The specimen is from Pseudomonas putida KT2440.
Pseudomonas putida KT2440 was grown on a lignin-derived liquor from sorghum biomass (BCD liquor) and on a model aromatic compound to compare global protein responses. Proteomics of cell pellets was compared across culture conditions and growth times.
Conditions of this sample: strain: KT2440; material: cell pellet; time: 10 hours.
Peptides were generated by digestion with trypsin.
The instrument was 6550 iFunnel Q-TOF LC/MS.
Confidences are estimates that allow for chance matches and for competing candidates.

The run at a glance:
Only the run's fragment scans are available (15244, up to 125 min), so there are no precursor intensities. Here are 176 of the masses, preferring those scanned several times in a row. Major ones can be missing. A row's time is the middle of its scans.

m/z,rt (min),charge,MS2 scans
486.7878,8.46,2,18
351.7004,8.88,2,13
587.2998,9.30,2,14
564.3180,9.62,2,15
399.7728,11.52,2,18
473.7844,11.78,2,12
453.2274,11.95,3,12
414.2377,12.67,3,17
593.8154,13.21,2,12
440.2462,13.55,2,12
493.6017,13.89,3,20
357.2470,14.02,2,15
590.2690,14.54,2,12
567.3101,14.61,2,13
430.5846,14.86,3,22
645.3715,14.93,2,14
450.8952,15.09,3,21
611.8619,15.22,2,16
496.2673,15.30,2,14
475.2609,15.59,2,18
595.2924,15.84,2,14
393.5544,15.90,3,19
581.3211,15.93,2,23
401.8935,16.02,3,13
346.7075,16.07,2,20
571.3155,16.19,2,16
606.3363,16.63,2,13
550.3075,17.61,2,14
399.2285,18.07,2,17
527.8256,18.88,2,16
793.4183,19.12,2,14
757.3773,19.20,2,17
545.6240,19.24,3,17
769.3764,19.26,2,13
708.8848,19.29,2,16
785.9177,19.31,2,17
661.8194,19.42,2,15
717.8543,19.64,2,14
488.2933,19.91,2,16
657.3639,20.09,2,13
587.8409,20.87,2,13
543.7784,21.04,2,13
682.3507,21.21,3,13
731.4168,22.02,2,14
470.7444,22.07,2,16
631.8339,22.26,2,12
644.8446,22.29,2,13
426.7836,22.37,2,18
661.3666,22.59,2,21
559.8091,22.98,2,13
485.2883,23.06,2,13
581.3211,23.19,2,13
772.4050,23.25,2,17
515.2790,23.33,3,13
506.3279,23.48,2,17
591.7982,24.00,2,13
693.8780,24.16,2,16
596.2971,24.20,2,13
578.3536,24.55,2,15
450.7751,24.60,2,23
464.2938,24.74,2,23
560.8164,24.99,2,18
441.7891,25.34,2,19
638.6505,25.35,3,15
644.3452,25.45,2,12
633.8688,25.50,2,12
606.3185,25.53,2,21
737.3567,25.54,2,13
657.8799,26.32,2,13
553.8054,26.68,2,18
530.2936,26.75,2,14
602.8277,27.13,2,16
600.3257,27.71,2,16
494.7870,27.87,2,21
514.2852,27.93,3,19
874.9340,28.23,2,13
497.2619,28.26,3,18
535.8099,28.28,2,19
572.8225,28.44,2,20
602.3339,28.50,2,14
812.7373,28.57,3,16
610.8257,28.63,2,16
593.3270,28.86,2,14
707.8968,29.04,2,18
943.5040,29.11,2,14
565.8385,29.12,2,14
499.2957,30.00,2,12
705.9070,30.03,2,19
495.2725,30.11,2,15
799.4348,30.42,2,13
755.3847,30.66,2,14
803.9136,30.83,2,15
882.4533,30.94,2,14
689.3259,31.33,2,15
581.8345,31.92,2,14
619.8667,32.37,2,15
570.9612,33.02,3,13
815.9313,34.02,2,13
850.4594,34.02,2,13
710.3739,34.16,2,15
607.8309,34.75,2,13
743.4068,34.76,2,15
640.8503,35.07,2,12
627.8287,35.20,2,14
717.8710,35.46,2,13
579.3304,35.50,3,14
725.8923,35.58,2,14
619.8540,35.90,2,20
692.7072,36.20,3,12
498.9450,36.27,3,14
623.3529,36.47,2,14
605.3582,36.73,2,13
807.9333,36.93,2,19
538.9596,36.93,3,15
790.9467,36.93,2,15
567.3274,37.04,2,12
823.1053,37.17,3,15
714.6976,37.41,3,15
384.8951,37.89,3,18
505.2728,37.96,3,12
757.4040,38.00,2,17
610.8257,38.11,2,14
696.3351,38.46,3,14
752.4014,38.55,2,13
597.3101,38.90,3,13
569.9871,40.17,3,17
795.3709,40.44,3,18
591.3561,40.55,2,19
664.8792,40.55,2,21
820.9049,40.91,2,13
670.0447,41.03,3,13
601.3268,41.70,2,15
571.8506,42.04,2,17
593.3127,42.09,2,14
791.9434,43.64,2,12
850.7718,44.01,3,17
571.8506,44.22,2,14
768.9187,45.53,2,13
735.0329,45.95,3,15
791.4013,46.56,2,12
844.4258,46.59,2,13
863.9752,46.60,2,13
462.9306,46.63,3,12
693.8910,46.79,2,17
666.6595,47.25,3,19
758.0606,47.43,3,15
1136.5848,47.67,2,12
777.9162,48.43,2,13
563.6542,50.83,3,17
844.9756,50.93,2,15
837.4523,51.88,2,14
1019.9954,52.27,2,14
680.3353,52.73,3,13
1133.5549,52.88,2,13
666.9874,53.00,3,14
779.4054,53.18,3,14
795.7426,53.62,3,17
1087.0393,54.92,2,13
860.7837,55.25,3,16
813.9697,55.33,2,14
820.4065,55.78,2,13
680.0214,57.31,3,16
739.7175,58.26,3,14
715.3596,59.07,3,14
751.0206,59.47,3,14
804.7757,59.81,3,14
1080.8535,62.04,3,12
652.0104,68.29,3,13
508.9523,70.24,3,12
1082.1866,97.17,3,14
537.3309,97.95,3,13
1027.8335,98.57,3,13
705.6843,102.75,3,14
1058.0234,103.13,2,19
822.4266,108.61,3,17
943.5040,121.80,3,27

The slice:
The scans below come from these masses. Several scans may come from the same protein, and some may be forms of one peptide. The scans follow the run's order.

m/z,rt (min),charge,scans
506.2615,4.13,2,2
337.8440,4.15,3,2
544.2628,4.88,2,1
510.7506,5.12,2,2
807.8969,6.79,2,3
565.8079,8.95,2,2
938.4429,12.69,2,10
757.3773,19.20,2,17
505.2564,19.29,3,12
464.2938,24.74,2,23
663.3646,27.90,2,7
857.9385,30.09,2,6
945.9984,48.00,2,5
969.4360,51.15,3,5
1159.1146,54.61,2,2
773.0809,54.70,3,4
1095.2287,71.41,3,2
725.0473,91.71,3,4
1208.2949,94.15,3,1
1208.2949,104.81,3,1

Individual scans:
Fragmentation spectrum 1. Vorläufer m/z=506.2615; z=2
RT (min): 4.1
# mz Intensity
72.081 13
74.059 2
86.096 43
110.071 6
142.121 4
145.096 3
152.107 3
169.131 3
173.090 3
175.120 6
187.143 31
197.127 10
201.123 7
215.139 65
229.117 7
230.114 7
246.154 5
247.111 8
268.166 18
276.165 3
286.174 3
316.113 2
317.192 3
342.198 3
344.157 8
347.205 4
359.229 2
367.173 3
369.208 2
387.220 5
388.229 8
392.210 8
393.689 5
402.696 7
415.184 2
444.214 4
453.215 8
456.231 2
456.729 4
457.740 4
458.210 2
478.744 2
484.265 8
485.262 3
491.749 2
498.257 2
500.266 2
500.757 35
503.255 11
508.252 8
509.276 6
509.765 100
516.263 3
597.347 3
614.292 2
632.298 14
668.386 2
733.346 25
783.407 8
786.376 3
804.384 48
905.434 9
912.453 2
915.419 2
Proposed peptide: VEDALHATR
Confidence: almost certain
Not ruled out: none
Protein: Chaperonin GroEL (groEL, Q88N55)
Fragment assignments: 72.081 immonium V | 74.059 immonium T | 86.096 immonium L/I | 110.071 immonium H | 175.120 y1 | 201.123 a2 | 229.117 b2 | 276.165 y2 | 347.205 y3 | 392.210 y7++ | 415.184 b4 | 456.729 y8++ | 484.265 y4 | 597.347 y5 | 668.386 y6 | 783.407 y7 | 912.453 y8

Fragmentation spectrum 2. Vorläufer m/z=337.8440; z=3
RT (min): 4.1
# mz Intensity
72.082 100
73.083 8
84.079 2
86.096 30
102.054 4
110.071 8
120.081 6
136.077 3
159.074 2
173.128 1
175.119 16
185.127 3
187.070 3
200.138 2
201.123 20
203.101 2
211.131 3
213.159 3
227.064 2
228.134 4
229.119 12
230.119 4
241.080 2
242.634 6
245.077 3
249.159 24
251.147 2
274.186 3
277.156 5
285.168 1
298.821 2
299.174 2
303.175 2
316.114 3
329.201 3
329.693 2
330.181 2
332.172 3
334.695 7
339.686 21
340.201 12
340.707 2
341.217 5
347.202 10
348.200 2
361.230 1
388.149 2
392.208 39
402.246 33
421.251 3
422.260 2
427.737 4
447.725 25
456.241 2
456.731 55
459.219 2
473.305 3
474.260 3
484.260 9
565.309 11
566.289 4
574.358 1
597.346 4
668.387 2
The same neutral mass as scan 1, at another charge and at about the same time. Recurring here: that scan's b2, y1, y3, y4, y5, y6, y7++ and y8++.
Proposed peptide: VEDALHATR
Confidence: almost certain
Not ruled out: none
Protein: Chaperonin GroEL (groEL, Q88N55)
Fragment assignments: 72.082 immonium V | 73.083 immonium V isotope | 86.096 immonium L/I | 102.054 immonium E | 110.071 immonium H | 159.074 internal DA-CO | 175.119 y1 | 185.127 internal AL | 187.070 internal DA | 201.123 a2 | 227.064 internal ED-H2O | 229.119 b2 | 230.119 b2 isotope | 242.634 y4++ | 245.077 internal ED | 299.174 y5++ | 316.114 internal EDA | 330.181 y3-NH3 | 332.172 precursor-NH3+++ | 334.695 y6++ | 347.202 y3 | 392.208 y7++ | 447.725 y8-H2O++ | 456.731 y8++ | 484.260 y4 | 597.346 y5 | 668.387 y6

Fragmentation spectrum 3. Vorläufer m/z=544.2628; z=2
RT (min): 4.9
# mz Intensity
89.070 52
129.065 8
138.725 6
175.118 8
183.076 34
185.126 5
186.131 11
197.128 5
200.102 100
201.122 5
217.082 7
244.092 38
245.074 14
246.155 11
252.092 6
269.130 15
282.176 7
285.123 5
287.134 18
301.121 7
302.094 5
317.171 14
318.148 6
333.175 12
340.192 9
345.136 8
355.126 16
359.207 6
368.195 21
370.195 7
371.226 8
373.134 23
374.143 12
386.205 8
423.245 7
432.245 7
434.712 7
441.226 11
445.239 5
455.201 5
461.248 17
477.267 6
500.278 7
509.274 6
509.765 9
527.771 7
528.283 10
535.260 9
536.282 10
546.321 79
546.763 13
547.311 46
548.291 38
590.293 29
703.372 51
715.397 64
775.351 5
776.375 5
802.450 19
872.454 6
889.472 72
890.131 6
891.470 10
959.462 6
Proposed peptide: AGDEPSVVADK
Confidence: almost certain
Not ruled out: none
Protein: Chaperonin GroEL (groEL, Q88N55)
Fragment assignments: 129.065 b2 | 244.092 b3 | 333.175 y3 | 345.136 a4 | 355.126 b4-H2O | 373.134 b4 | 432.245 y4 | 535.260 precursor-H2O++ | 715.397 y7 | 959.462 y9

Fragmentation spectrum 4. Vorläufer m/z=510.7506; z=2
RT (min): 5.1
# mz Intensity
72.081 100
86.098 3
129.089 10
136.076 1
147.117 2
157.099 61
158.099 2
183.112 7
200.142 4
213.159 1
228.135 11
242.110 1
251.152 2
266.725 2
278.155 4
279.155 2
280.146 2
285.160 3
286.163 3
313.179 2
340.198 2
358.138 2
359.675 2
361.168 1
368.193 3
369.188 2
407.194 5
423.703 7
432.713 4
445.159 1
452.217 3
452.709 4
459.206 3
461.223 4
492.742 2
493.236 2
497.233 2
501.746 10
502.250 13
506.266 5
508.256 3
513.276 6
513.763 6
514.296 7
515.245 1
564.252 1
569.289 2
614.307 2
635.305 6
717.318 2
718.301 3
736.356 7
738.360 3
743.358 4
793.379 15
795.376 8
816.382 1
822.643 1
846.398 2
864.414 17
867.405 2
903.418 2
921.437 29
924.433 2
Proposed peptide: VGAGTEVEMK
Confidence: almost certain
Not ruled out: none
Protein: Chaperonin GroEL (groEL, Q88N55)
Fragment assignments: 72.081 immonium V | 157.099 b2 | 200.142 a3 | 228.135 b3 | 278.155 y2 | 285.160 b4 | 359.675 y6-H2O++ | 368.193 b5-H2O | 407.194 y3 | 423.703 y8-H2O++ | 432.713 y8++ | 452.217 y9-H2O++ | 452.709 y9-NH3++ | 459.206 internal TEVE | 461.223 y9++ | 497.233 b6-H2O | 501.746 precursor-H2O++ | 502.250 precursor-NH3++ | 506.266 y4 | 515.245 b6 | 614.307 b7 | 635.305 y5 | 736.356 y6 | 743.358 b8 | 793.379 y7 | 846.398 y8-H2O | 864.414 y8 | 903.418 y9-H2O | 921.437 y9

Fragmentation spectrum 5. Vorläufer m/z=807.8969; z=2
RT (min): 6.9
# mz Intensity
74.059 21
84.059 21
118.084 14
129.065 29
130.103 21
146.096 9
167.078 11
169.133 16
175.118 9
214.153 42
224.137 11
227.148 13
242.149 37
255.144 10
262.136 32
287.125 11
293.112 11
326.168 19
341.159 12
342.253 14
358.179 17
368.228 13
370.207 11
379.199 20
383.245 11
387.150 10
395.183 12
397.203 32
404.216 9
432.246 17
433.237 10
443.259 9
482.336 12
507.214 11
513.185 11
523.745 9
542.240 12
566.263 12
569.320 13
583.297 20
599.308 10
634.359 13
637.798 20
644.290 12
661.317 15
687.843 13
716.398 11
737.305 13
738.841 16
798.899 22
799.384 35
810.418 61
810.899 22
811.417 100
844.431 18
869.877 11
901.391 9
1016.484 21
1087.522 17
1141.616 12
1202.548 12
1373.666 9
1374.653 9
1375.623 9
Proposed peptide: QITANAGDEPSVVADK
Confidence: highly likely
Not ruled out: none
Protein: Chaperonin GroEL (groEL, Q88N55)
Fragment assignments: 74.059 immonium T | 214.153 a2 | 224.137 b2-H2O | 242.149 b2 | 262.136 y2 | 326.168 b3-NH3 | 397.203 b4-NH3 | 432.246 y4 | 599.308 b6 | 798.899 precursor-H2O++ | 799.384 precursor-NH3++ | 844.431 y8 | 1016.484 y10 | 1087.522 y11 | 1373.666 y14

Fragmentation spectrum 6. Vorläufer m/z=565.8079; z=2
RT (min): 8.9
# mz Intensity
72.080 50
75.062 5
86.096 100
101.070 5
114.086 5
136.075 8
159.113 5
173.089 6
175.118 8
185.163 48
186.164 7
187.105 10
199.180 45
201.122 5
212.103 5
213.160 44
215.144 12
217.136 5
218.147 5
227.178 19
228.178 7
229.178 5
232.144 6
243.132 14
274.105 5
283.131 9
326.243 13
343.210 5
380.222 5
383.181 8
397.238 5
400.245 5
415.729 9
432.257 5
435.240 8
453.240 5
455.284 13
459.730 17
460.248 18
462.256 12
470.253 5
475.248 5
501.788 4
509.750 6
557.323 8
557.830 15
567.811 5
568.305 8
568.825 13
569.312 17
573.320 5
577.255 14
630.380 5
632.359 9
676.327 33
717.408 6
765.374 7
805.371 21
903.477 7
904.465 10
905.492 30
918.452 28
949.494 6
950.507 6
Proposed peptide: VLLEVSDEAR
Confidence: highly likely
Not ruled out: none
Protein: ATP-dependent serine protease (clpA, Q88FS5)
Fragment assignments: 72.080 immonium V | 86.096 immonium L/I | 175.118 y1 | 185.163 a2 | 186.164 a2 isotope | 213.160 b2 | 243.132 internal LE | 326.243 b3 | 455.284 b4 | 459.730 y8++ | 577.255 y5 | 676.327 y6 | 805.371 y7 | 918.452 y8

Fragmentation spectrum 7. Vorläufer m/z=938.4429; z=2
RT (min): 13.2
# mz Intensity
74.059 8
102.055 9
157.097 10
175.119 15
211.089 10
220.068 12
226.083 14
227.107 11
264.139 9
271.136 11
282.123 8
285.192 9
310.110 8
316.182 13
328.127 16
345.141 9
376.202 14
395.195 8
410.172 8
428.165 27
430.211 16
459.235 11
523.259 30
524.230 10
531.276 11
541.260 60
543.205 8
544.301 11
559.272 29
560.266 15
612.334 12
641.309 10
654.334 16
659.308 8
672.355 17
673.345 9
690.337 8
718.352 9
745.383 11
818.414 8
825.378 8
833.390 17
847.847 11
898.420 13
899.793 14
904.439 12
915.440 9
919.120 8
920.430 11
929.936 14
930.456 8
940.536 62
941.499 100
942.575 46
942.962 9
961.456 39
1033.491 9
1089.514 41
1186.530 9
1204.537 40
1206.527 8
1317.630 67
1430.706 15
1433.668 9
Proposed peptide: ENTTIIDGAGADTEIEAR
Confidence: almost certain
Not ruled out: none
Protein: Chaperonin GroEL (groEL, Q88N55)
Fragment assignments: 74.059 immonium T | 102.055 a1 | 175.119 y1 | 226.083 b2-H2O | 345.141 b3 | 531.276 a5 | 541.260 b5-H2O | 559.272 b5 | 659.308 y13++ | 672.355 b6 | 833.390 y7 | 898.420 b9-NH3 | 904.439 y8 | 915.440 b9 | 929.936 precursor-NH3++ | 961.456 y9 | 1089.514 y11 | 1186.530 y12-H2O | 1204.537 y12 | 1317.630 y13 | 1430.706 y14

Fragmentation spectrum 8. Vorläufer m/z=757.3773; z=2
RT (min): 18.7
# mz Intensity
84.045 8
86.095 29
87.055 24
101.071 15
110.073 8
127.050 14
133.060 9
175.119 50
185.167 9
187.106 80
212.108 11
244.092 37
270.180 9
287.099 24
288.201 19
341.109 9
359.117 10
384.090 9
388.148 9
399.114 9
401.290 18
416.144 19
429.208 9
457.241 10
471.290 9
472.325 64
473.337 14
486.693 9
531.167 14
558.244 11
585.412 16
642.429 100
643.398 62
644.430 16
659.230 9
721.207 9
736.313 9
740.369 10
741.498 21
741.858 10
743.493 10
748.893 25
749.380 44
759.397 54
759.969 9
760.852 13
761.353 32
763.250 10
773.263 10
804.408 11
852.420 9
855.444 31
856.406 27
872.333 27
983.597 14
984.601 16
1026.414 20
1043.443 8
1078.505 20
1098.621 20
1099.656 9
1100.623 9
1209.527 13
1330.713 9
Proposed peptide: GDNEDQNVGIALLR
Confidence: almost certain
Not ruled out: none
Protein: Chaperonin GroEL (groEL, Q88N55)
Fragment assignments: 84.045 immonium E-H2O | 86.095 immonium L/I | 87.055 immonium N | 101.071 immonium Q | 175.119 y1 | 270.180 internal VGI | 287.099 b3 | 288.201 y2 | 388.148 a4 | 399.114 b4-NH3 | 401.290 y3 | 416.144 b4 | 472.325 y4 | 531.167 b5 | 585.412 y5 | 642.429 y6 | 659.230 b6 | 741.498 y7 | 773.263 b7 | 872.333 b8 | 983.597 y9 | 984.601 y9 isotope | 1098.621 y10 | 1209.527 b12-NH3

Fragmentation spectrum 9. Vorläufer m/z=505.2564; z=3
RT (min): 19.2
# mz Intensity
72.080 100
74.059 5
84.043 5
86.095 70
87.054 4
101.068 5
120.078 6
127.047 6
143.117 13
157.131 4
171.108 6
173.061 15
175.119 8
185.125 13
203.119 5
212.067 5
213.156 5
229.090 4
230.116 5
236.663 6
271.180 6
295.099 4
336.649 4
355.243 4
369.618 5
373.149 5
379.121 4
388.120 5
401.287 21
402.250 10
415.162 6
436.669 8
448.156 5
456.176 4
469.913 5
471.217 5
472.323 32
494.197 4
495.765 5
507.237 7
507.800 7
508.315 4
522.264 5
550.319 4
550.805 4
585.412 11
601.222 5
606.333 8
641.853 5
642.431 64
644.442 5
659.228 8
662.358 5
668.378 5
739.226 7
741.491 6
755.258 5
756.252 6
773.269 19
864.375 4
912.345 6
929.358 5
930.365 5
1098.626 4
Same neutral mass as scan 8, in a different charge state and at about the same time. Recurring here: scan 8's b7, y1, y3, y4, y5, y6, y7 and y10.
Proposed peptide: GDNEDQNVGIALLR
Confidence: almost certain
Not ruled out: none
Protein: Chaperonin GroEL (groEL, Q88N55)
Fragment assignments: 72.080 immonium V | 84.043 immonium E-H2O | 86.095 immonium L/I | 87.054 immonium N | 175.119 y1 | 236.663 y4++ | 401.287 y3 | 472.323 y4 | 585.412 y5 | 642.431 y6 | 659.228 b6 | 662.358 y12-H2O++ | 741.491 y7 | 755.258 b7-H2O | 773.269 b7 | 929.358 b9 | 930.365 b9 isotope | 1098.626 y10

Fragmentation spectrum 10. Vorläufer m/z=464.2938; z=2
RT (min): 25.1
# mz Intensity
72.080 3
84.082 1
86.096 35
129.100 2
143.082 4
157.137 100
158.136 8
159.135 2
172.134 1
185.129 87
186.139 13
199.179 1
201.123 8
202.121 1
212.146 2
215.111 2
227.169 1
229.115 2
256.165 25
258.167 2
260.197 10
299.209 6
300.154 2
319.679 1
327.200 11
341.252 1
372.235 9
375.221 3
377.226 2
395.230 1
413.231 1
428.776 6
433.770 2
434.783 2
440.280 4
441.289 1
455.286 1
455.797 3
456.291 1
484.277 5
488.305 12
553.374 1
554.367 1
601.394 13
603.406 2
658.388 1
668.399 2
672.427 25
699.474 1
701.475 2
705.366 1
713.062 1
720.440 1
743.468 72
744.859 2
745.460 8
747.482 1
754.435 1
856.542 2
Proposed peptide: ALAAIIDLK
Confidence: almost certain
Not ruled out: none
Protein: Chaperonin GroEL (groEL, Q88N55)
Fragment assignments: 86.096 immonium L/I | 129.100 y1-H2O | 143.082 internal AA | 157.137 a2 | 185.129 b2 | 256.165 b3 | 260.197 y2 | 299.209 a4 | 327.200 b4 | 372.235 y7++ | 375.221 y3 | 428.776 y8++ | 440.280 b5 | 455.286 precursor-H2O++ | 488.305 y4 | 553.374 b6 | 601.394 y5 | 668.399 b7 | 672.427 y6 | 743.468 y7 | 856.542 y8

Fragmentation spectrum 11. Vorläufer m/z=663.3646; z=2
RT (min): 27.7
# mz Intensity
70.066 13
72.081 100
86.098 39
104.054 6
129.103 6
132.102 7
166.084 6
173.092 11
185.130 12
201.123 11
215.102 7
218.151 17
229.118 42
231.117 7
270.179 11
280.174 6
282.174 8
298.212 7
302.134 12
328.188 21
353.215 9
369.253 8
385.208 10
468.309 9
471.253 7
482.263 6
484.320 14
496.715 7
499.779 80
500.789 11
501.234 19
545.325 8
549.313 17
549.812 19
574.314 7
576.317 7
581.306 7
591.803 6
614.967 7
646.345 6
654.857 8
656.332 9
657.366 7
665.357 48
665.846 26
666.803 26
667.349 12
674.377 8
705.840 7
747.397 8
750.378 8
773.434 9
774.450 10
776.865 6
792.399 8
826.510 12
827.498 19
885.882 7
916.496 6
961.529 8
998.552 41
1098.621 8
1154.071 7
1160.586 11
Proposed peptide: IDVPQVEDIVAK
Confidence: almost certain
Not ruled out: none
Protein: ATP-dependent serine protease (clpA, Q88FS5)
Fragment assignments: 70.066 immonium P | 72.081 immonium V | 86.098 immonium L/I | 129.103 y1-H2O | 201.123 a2 | 215.102 internal DV | 218.151 y2 | 229.118 b2 | 328.188 b3 | 499.779 y9++ | 545.325 y5 | 549.313 y10++ | 549.812 y10++ isotope | 654.857 precursor-NH3++ | 674.377 y6 | 773.434 y7 | 998.552 y9

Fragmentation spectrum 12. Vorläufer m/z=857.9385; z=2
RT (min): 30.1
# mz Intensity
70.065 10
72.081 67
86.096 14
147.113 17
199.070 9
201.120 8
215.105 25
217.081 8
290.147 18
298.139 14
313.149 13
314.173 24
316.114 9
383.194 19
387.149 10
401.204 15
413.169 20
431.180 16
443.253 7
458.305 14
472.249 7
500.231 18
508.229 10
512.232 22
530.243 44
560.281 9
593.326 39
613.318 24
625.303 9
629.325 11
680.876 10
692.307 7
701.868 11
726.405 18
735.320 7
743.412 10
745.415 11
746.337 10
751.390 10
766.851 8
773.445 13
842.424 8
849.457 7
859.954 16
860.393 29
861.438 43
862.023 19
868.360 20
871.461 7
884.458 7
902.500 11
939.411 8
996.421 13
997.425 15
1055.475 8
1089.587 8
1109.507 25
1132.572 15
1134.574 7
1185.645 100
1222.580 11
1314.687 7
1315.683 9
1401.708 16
Proposed peptide: VDVSEPSVEDTVGILR
Confidence: highly likely
Not ruled out: none
Protein: ATP-dependent serine protease (clpA, Q88FS5)
Fragment assignments: 70.065 immonium P | 72.081 immonium V | 86.096 immonium L/I | 199.070 internal SE-H2O | 215.105 b2 | 217.081 internal SE | 314.173 b3 | 383.194 b4-H2O | 401.204 b4 | 458.305 y4 | 512.232 b5-H2O | 530.243 b5 | 593.326 y11++ | 773.445 y7 | 902.500 y8 | 1185.645 y11 | 1314.687 y12 | 1315.683 y12 isotope | 1401.708 y13

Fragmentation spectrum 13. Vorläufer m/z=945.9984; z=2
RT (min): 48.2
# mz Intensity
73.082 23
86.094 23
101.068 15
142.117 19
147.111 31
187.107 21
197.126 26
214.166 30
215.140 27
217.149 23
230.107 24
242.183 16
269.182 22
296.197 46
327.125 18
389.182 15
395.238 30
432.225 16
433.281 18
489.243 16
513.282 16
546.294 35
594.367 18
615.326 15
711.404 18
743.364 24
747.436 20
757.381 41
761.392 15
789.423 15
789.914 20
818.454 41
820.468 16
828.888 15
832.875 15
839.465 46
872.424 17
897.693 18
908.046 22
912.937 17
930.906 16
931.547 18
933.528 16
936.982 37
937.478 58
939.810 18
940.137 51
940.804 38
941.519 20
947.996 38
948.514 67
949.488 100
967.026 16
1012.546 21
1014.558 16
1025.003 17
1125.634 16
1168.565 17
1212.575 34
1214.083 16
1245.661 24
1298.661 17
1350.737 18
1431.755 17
Proposed peptide: LTVFGQDQAIDSLATAIK
Confidence: highly likely
Not ruled out: none
Protein: ATP-dependent serine protease (clpA, Q88FS5)
Fragment assignments: 86.094 immonium L/I | 147.111 y1 | 197.126 b2-H2O | 215.140 b2 | 296.197 b3-H2O | 743.364 b7-H2O | 761.392 b7 | 789.423 y15++ | 818.454 y8 | 872.424 b8-NH3 | 931.547 y9 | 1245.661 y12

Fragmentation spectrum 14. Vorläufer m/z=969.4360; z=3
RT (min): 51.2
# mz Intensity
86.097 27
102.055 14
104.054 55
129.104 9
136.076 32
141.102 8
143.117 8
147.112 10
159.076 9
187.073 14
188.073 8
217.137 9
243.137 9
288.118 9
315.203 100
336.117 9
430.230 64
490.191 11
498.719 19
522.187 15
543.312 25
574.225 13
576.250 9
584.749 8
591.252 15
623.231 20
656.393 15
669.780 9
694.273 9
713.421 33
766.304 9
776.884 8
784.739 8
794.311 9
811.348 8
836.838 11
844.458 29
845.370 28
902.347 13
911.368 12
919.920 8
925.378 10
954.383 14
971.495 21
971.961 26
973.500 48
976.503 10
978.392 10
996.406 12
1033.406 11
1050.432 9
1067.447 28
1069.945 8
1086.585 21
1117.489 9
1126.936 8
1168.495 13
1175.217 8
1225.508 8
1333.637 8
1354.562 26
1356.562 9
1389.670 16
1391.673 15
Proposed peptide: QGSGNFGYNAATGEYGDMIEMGILDPAK
Confidence: almost certain
Not ruled out: none
Protein: Chaperonin GroEL (groEL, Q88N55)
Fragment assignments: 86.097 immonium L/I | 102.055 immonium E | 104.054 immonium M | 136.076 immonium Y | 147.112 y1 | 159.076 internal TG | 187.073 internal GE | 288.118 internal TGE | 315.203 y3 | 336.117 internal YGD | 430.230 y4 | 543.312 y5 | 574.225 b6-NH3 | 591.252 b6 | 656.393 y6 | 713.421 y7 | 776.884 y14++ | 794.311 b8-NH3 | 811.348 b8 | 844.458 y8 | 925.378 b9 | 973.500 y9 | 978.392 b10-H2O | 996.406 b10 | 1050.432 b11-NH3 | 1067.447 b11 | 1086.585 y10 | 1168.495 b12 | 1225.508 b13 | 1354.562 b14 | 1389.670 y13

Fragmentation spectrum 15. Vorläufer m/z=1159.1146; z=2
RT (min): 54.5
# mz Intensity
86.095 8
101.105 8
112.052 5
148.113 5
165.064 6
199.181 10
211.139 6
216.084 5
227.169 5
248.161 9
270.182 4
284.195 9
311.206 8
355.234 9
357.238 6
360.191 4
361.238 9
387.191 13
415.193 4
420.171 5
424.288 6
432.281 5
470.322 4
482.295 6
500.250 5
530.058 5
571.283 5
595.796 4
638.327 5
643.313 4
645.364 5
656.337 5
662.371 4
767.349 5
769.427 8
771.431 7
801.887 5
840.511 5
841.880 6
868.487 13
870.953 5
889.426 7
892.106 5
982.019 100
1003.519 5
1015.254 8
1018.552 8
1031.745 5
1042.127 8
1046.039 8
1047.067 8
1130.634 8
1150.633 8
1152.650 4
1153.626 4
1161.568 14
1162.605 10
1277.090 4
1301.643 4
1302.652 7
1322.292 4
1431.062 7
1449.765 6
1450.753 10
Proposed peptide: LIGAPPGYVGFDQGGLLTEAITK
Confidence: highly likely
Not ruled out: none
Protein: ATP-dependent serine protease (clpA, Q88FS5)
Fragment assignments: 86.095 immonium L/I | 199.181 a2 | 248.161 y2 | 284.195 b3 | 355.234 b4 | 361.238 y3 | 432.281 y4 | 571.283 internal PPGYVG | 662.371 y6 | 769.427 b8 | 868.487 b9 | 982.019 y19++ | 1046.039 y21++ | 1130.634 y11 | 1150.633 precursor-NH3++ | 1449.765 y14

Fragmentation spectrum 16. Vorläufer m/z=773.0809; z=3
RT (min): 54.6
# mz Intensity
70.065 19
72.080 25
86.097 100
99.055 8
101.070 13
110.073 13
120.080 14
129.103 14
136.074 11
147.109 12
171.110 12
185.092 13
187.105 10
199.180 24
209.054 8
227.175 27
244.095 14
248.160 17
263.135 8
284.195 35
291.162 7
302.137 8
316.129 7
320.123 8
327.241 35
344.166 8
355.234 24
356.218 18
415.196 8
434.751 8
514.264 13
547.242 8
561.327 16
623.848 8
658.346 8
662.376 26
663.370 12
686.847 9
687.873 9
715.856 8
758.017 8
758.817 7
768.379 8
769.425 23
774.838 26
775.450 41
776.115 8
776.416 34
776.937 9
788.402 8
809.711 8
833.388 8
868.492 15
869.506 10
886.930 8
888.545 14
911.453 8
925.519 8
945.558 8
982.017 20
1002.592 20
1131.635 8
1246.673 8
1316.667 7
The same neutral mass as scan 15, at another charge and at about the same time. Shared peaks include that scan's b3, b4, b8, b9, y2, y6 and y19++.
Proposed peptide: LIGAPPGYVGFDQGGLLTEAITK
Confidence: almost certain
Not ruled out: none
Protein: ATP-dependent serine protease (clpA, Q88FS5)
Fragment assignments: 70.065 immonium P | 72.080 immonium V | 86.097 immonium L/I | 101.070 immonium Q | 120.080 immonium F | 129.103 y1-H2O | 136.074 immonium Y | 199.180 a2 | 227.175 b2 | 244.095 internal DQ | 248.160 y2 | 284.195 b3 | 302.137 internal TEA | 320.123 internal GFD | 327.241 a4 | 355.234 b4 | 415.196 internal PPGY | 514.264 internal PPGYV | 561.327 y5 | 662.376 y6 | 687.873 y13-H2O++ | 769.425 b8 | 775.450 y7 | 868.492 b9 | 888.545 y8 | 925.519 b10 | 945.558 y9 | 982.017 y19++ | 1002.592 y10

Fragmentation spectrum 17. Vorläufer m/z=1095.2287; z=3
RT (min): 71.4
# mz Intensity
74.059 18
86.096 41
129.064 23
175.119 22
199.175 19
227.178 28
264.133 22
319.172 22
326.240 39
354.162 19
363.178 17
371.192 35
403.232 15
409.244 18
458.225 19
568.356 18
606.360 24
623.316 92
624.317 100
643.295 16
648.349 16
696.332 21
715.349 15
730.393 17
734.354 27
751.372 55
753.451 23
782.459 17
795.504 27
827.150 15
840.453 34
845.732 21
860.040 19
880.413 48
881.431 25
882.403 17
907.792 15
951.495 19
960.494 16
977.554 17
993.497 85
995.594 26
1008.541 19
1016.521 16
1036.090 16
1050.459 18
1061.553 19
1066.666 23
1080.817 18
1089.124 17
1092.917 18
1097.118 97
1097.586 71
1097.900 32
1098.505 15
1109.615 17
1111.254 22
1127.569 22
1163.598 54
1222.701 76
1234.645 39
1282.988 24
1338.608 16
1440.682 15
Proposed peptide: ILVLENLAQDIGQQGAGDTLAGLIEQPSYTR
Confidence: highly likely
Not ruled out: none
Protein: Methyl-accepting chemotaxis protein McpA (mcpA, Q88KP1)
Fragment assignments: 74.059 immonium T | 86.096 immonium L/I | 175.119 y1 | 227.178 b2 | 326.240 b3 | 371.192 internal IEQ | 623.316 y5 | 734.354 y6-NH3 | 751.372 y6 | 795.504 b7 | 880.413 y7 | 977.554 b9-NH3 | 993.497 y8 | 1109.615 b10 | 1163.598 y10 | 1222.701 b11 | 1234.645 y11

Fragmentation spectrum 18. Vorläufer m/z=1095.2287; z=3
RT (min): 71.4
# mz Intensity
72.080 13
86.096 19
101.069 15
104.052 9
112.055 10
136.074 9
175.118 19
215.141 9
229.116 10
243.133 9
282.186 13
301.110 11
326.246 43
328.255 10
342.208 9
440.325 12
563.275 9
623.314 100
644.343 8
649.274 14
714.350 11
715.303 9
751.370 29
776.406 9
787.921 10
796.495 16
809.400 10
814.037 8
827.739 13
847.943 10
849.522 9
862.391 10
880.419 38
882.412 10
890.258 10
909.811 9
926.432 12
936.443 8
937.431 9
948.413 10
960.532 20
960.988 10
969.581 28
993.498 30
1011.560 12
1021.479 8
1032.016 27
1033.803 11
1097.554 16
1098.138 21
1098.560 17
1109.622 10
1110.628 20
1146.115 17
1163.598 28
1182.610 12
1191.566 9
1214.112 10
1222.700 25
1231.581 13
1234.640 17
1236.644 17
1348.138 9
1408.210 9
The same precursor as scan 17 and at about the same time. Shared peaks include that scan's b11, y1, y5, y6, y7, y8, y10 and y11.
Proposed peptide: ILVLENLAQDIGQQGAGDTLAGLIEQPSYTR
Confidence: highly likely
Not ruled out: none
Protein: Methyl-accepting chemotaxis protein McpA (mcpA, Q88KP1)
Fragment assignments: 72.080 immonium V | 86.096 immonium L/I | 136.074 immonium Y | 175.118 y1 | 229.116 internal DI | 243.133 internal LE | 326.246 b3 | 623.314 y5 | 751.370 y6 | 849.522 b8-NH3 | 862.391 y7-H2O | 880.419 y7 | 993.498 y8 | 1109.622 b10 | 1163.598 y10 | 1222.700 b11 | 1234.640 y11

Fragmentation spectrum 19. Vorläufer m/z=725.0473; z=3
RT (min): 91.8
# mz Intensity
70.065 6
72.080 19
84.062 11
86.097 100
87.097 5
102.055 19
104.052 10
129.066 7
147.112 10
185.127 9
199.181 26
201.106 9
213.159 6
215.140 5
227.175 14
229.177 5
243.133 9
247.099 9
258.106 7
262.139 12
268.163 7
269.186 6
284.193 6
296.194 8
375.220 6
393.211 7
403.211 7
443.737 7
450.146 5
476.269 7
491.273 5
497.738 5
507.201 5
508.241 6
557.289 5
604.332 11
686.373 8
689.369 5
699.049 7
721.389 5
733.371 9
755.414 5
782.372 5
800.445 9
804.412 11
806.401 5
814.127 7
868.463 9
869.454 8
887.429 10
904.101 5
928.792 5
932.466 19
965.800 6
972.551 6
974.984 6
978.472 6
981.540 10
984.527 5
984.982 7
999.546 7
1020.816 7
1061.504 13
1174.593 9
Proposed peptide: ILGMGDVLSLIEQAEQTIDK
Confidence: about even
Not ruled out: ILGMGDVLSLIEQAEQTLDK [about even]
The sequence fits with Ile and with Leu.
Protein: Signal recognition particle protein (ffh, Q88MV7)
Fragment assignments for the leading candidate: 72.080 immonium V | 86.097 immonium L/I | 102.055 immonium E | 104.052 immonium M | 147.112 y1 | 199.181 a2 | 213.159 internal VL | 215.140 internal TI | 227.175 b2 | 243.133 internal IE | 258.106 internal EQ | 262.139 y2 | 284.193 b3 | 375.220 y3 | 476.269 y4 | 604.332 y5 | 733.371 y6 | 804.412 y7 | 868.463 b9-H2O | 932.466 y8 | 981.540 b10-H2O | 999.546 b10 | 1061.504 y9 | 1174.593 y10

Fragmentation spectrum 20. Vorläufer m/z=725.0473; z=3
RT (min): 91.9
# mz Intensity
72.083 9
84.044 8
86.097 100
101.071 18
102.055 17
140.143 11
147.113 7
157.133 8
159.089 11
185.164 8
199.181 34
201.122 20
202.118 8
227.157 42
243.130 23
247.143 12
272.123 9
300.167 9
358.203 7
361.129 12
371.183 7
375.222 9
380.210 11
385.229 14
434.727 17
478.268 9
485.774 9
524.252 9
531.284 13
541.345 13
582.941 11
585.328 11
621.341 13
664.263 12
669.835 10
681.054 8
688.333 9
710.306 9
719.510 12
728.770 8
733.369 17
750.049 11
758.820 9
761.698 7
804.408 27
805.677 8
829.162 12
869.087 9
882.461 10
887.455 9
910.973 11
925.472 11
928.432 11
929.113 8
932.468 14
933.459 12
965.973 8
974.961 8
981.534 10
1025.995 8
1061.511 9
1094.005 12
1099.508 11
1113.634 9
Proposed peptide: ILGMGDVLSLIEQAEQTIDK
Confidence: about even
Not ruled out: ILGMGDVLSLIEQAEQTLDK [about even]
The sequence fits with Ile and with Leu.
Protein: Signal recognition particle protein (ffh, Q88MV7)
Fragment assignments for the leading candidate: 72.083 immonium V | 84.044 immonium E-H2O | 86.097 immonium L/I | 101.071 immonium Q | 102.055 immonium E | 147.113 y1 | 199.181 a2 | 272.123 internal GDV | 375.222 y3 | 733.369 y6 | 804.408 y7 | 932.468 y8 | 981.534 b10-H2O | 1061.511 y9

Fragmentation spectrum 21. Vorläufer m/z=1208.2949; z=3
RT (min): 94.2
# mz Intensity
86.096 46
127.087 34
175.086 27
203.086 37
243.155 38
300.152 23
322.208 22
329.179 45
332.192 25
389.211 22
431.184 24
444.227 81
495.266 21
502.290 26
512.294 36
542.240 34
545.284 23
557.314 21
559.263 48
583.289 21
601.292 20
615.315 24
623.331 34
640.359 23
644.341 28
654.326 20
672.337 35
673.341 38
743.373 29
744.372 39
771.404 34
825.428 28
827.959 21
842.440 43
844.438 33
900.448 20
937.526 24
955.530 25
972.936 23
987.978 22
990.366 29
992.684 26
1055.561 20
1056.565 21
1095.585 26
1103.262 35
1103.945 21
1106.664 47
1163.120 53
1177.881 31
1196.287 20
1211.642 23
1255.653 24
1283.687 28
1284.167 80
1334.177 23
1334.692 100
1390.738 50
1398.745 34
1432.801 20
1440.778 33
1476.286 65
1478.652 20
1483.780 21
Proposed peptide: AMLQDIAVLTGGQ(deam)VISEEIGLSLETATLEHLGNAK
Confidence: more likely than not
Not ruled out: none
Protein: Chaperonin GroEL (groEL, Q88N55), if the peptide is right
Fragment assignments: 86.096 immonium L/I | 203.086 b2 | 332.192 y3 | 389.211 y4 | 444.227 b4 | 502.290 y5 | 559.263 b5 | 644.341 a6 | 654.326 b6-H2O | 672.337 b6 | 743.373 b7 | 825.428 b8-NH3 | 842.440 b8 | 937.526 b9-H2O | 955.530 b9 | 1056.565 b10 | 1095.585 b11-H2O | 1255.653 y24++ | 1284.167 y25++ | 1334.692 y26++ | 1398.745 b14 | 1440.778 y28++ | 1476.286 y29++ | 1483.780 y14

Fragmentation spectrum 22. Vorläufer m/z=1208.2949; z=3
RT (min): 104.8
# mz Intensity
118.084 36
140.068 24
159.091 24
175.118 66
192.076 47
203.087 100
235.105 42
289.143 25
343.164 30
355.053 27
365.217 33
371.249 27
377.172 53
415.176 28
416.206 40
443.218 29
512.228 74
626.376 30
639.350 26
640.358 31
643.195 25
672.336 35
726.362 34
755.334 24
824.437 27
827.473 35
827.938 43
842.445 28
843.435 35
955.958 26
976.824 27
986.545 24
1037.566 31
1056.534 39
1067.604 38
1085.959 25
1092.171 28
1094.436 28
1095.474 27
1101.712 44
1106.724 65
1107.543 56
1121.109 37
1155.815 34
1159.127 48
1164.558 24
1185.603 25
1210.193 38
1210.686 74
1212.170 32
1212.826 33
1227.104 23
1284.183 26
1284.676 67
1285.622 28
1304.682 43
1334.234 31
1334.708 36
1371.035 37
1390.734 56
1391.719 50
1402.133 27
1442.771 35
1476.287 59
Proposed peptide: AMLQDIAVLTGGQ(deam)VISEEIGLSLETATLEHLGNAK
Confidence: less likely
Not ruled out: AMLQDIAVLTGGQVISEEIGLSLETATLEHLGN(deam)AK [less likely]
Positional isomers that this scan does not fully resolve.
Protein: Chaperonin GroEL (groEL, Q88N55), if the peptide is right
Fragment assignments for the leading candidate: 203.087 b2 | 639.350 y6 | 672.336 b6 | 726.362 b7-NH3 | 824.437 b8-H2O | 842.445 b8 | 1056.534 y20++ | 1284.183 y25++ | 1284.676 y25++ isotope | 1334.708 y26++ | 1476.287 y29++

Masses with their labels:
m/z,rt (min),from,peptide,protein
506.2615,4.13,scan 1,VEDALHATR,groEL
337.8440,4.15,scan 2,VEDALHATR,groEL
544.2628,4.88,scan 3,AGDEPSVVADK,groEL
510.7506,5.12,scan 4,VGAGTEVEMK,groEL
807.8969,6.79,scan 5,QITANAGDEPSVVADK,groEL
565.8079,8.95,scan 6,VLLEVSDEAR,clpA
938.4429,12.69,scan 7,ENTTIIDGAGADTEIEAR,groEL
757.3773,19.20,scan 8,GDNEDQNVGIALLR,groEL
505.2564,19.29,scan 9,GDNEDQNVGIALLR,groEL
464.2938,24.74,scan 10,ALAAIIDLK,groEL
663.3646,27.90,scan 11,IDVPQVEDIVAK,clpA
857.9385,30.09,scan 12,VDVSEPSVEDTVGILR,clpA
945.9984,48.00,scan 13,LTVFGQDQAIDSLATAIK,clpA
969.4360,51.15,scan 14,QGSGNFGYNAATGEYGDMIEMGILDPAK,groEL
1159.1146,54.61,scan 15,LIGAPPGYVGFDQGGLLTEAITK,clpA
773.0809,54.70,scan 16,LIGAPPGYVGFDQGGLLTEAITK,clpA
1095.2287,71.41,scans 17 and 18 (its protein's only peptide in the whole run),ILVLENLAQDIGQQGAGDTLAGLIEQPSYTR,mcpA (rests on one peptide)
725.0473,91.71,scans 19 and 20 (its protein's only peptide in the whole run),ILGMGDVLSLIEQAEQTIDK (I or L uncertain),ffh (rests on one peptide)
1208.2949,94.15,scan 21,AMLQDIAVLTGGQ(deam)VISEEIGLSLETATLEHLGNAK (uncertain),"groEL, if the peptide is right"
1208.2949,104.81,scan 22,AMLQDIAVLTGGQ(deam)VISEEIGLSLETATLEHLGNAK (only a guess),"groEL, if the peptide is right"

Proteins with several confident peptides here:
- Scans 1, 2, 3, 4, 5, 7, 8, 9, 10 and 14: 8 peptides of Chaperonin GroEL (groEL, Q88N55). These scans cover residues 328-345, 381-390, 396-404, 422-444, 453-468 and 471-498 of its 546 residues. Scans 21 and 22 may belong here too.
- Scans 6, 11, 12, 13, 15 and 16: 5 peptides of ATP-dependent serine protease (clpA, Q88FS5). These scans cover residues 348-363, 425-436, 462-479, 537-559 and 682-691 of its 756 residues.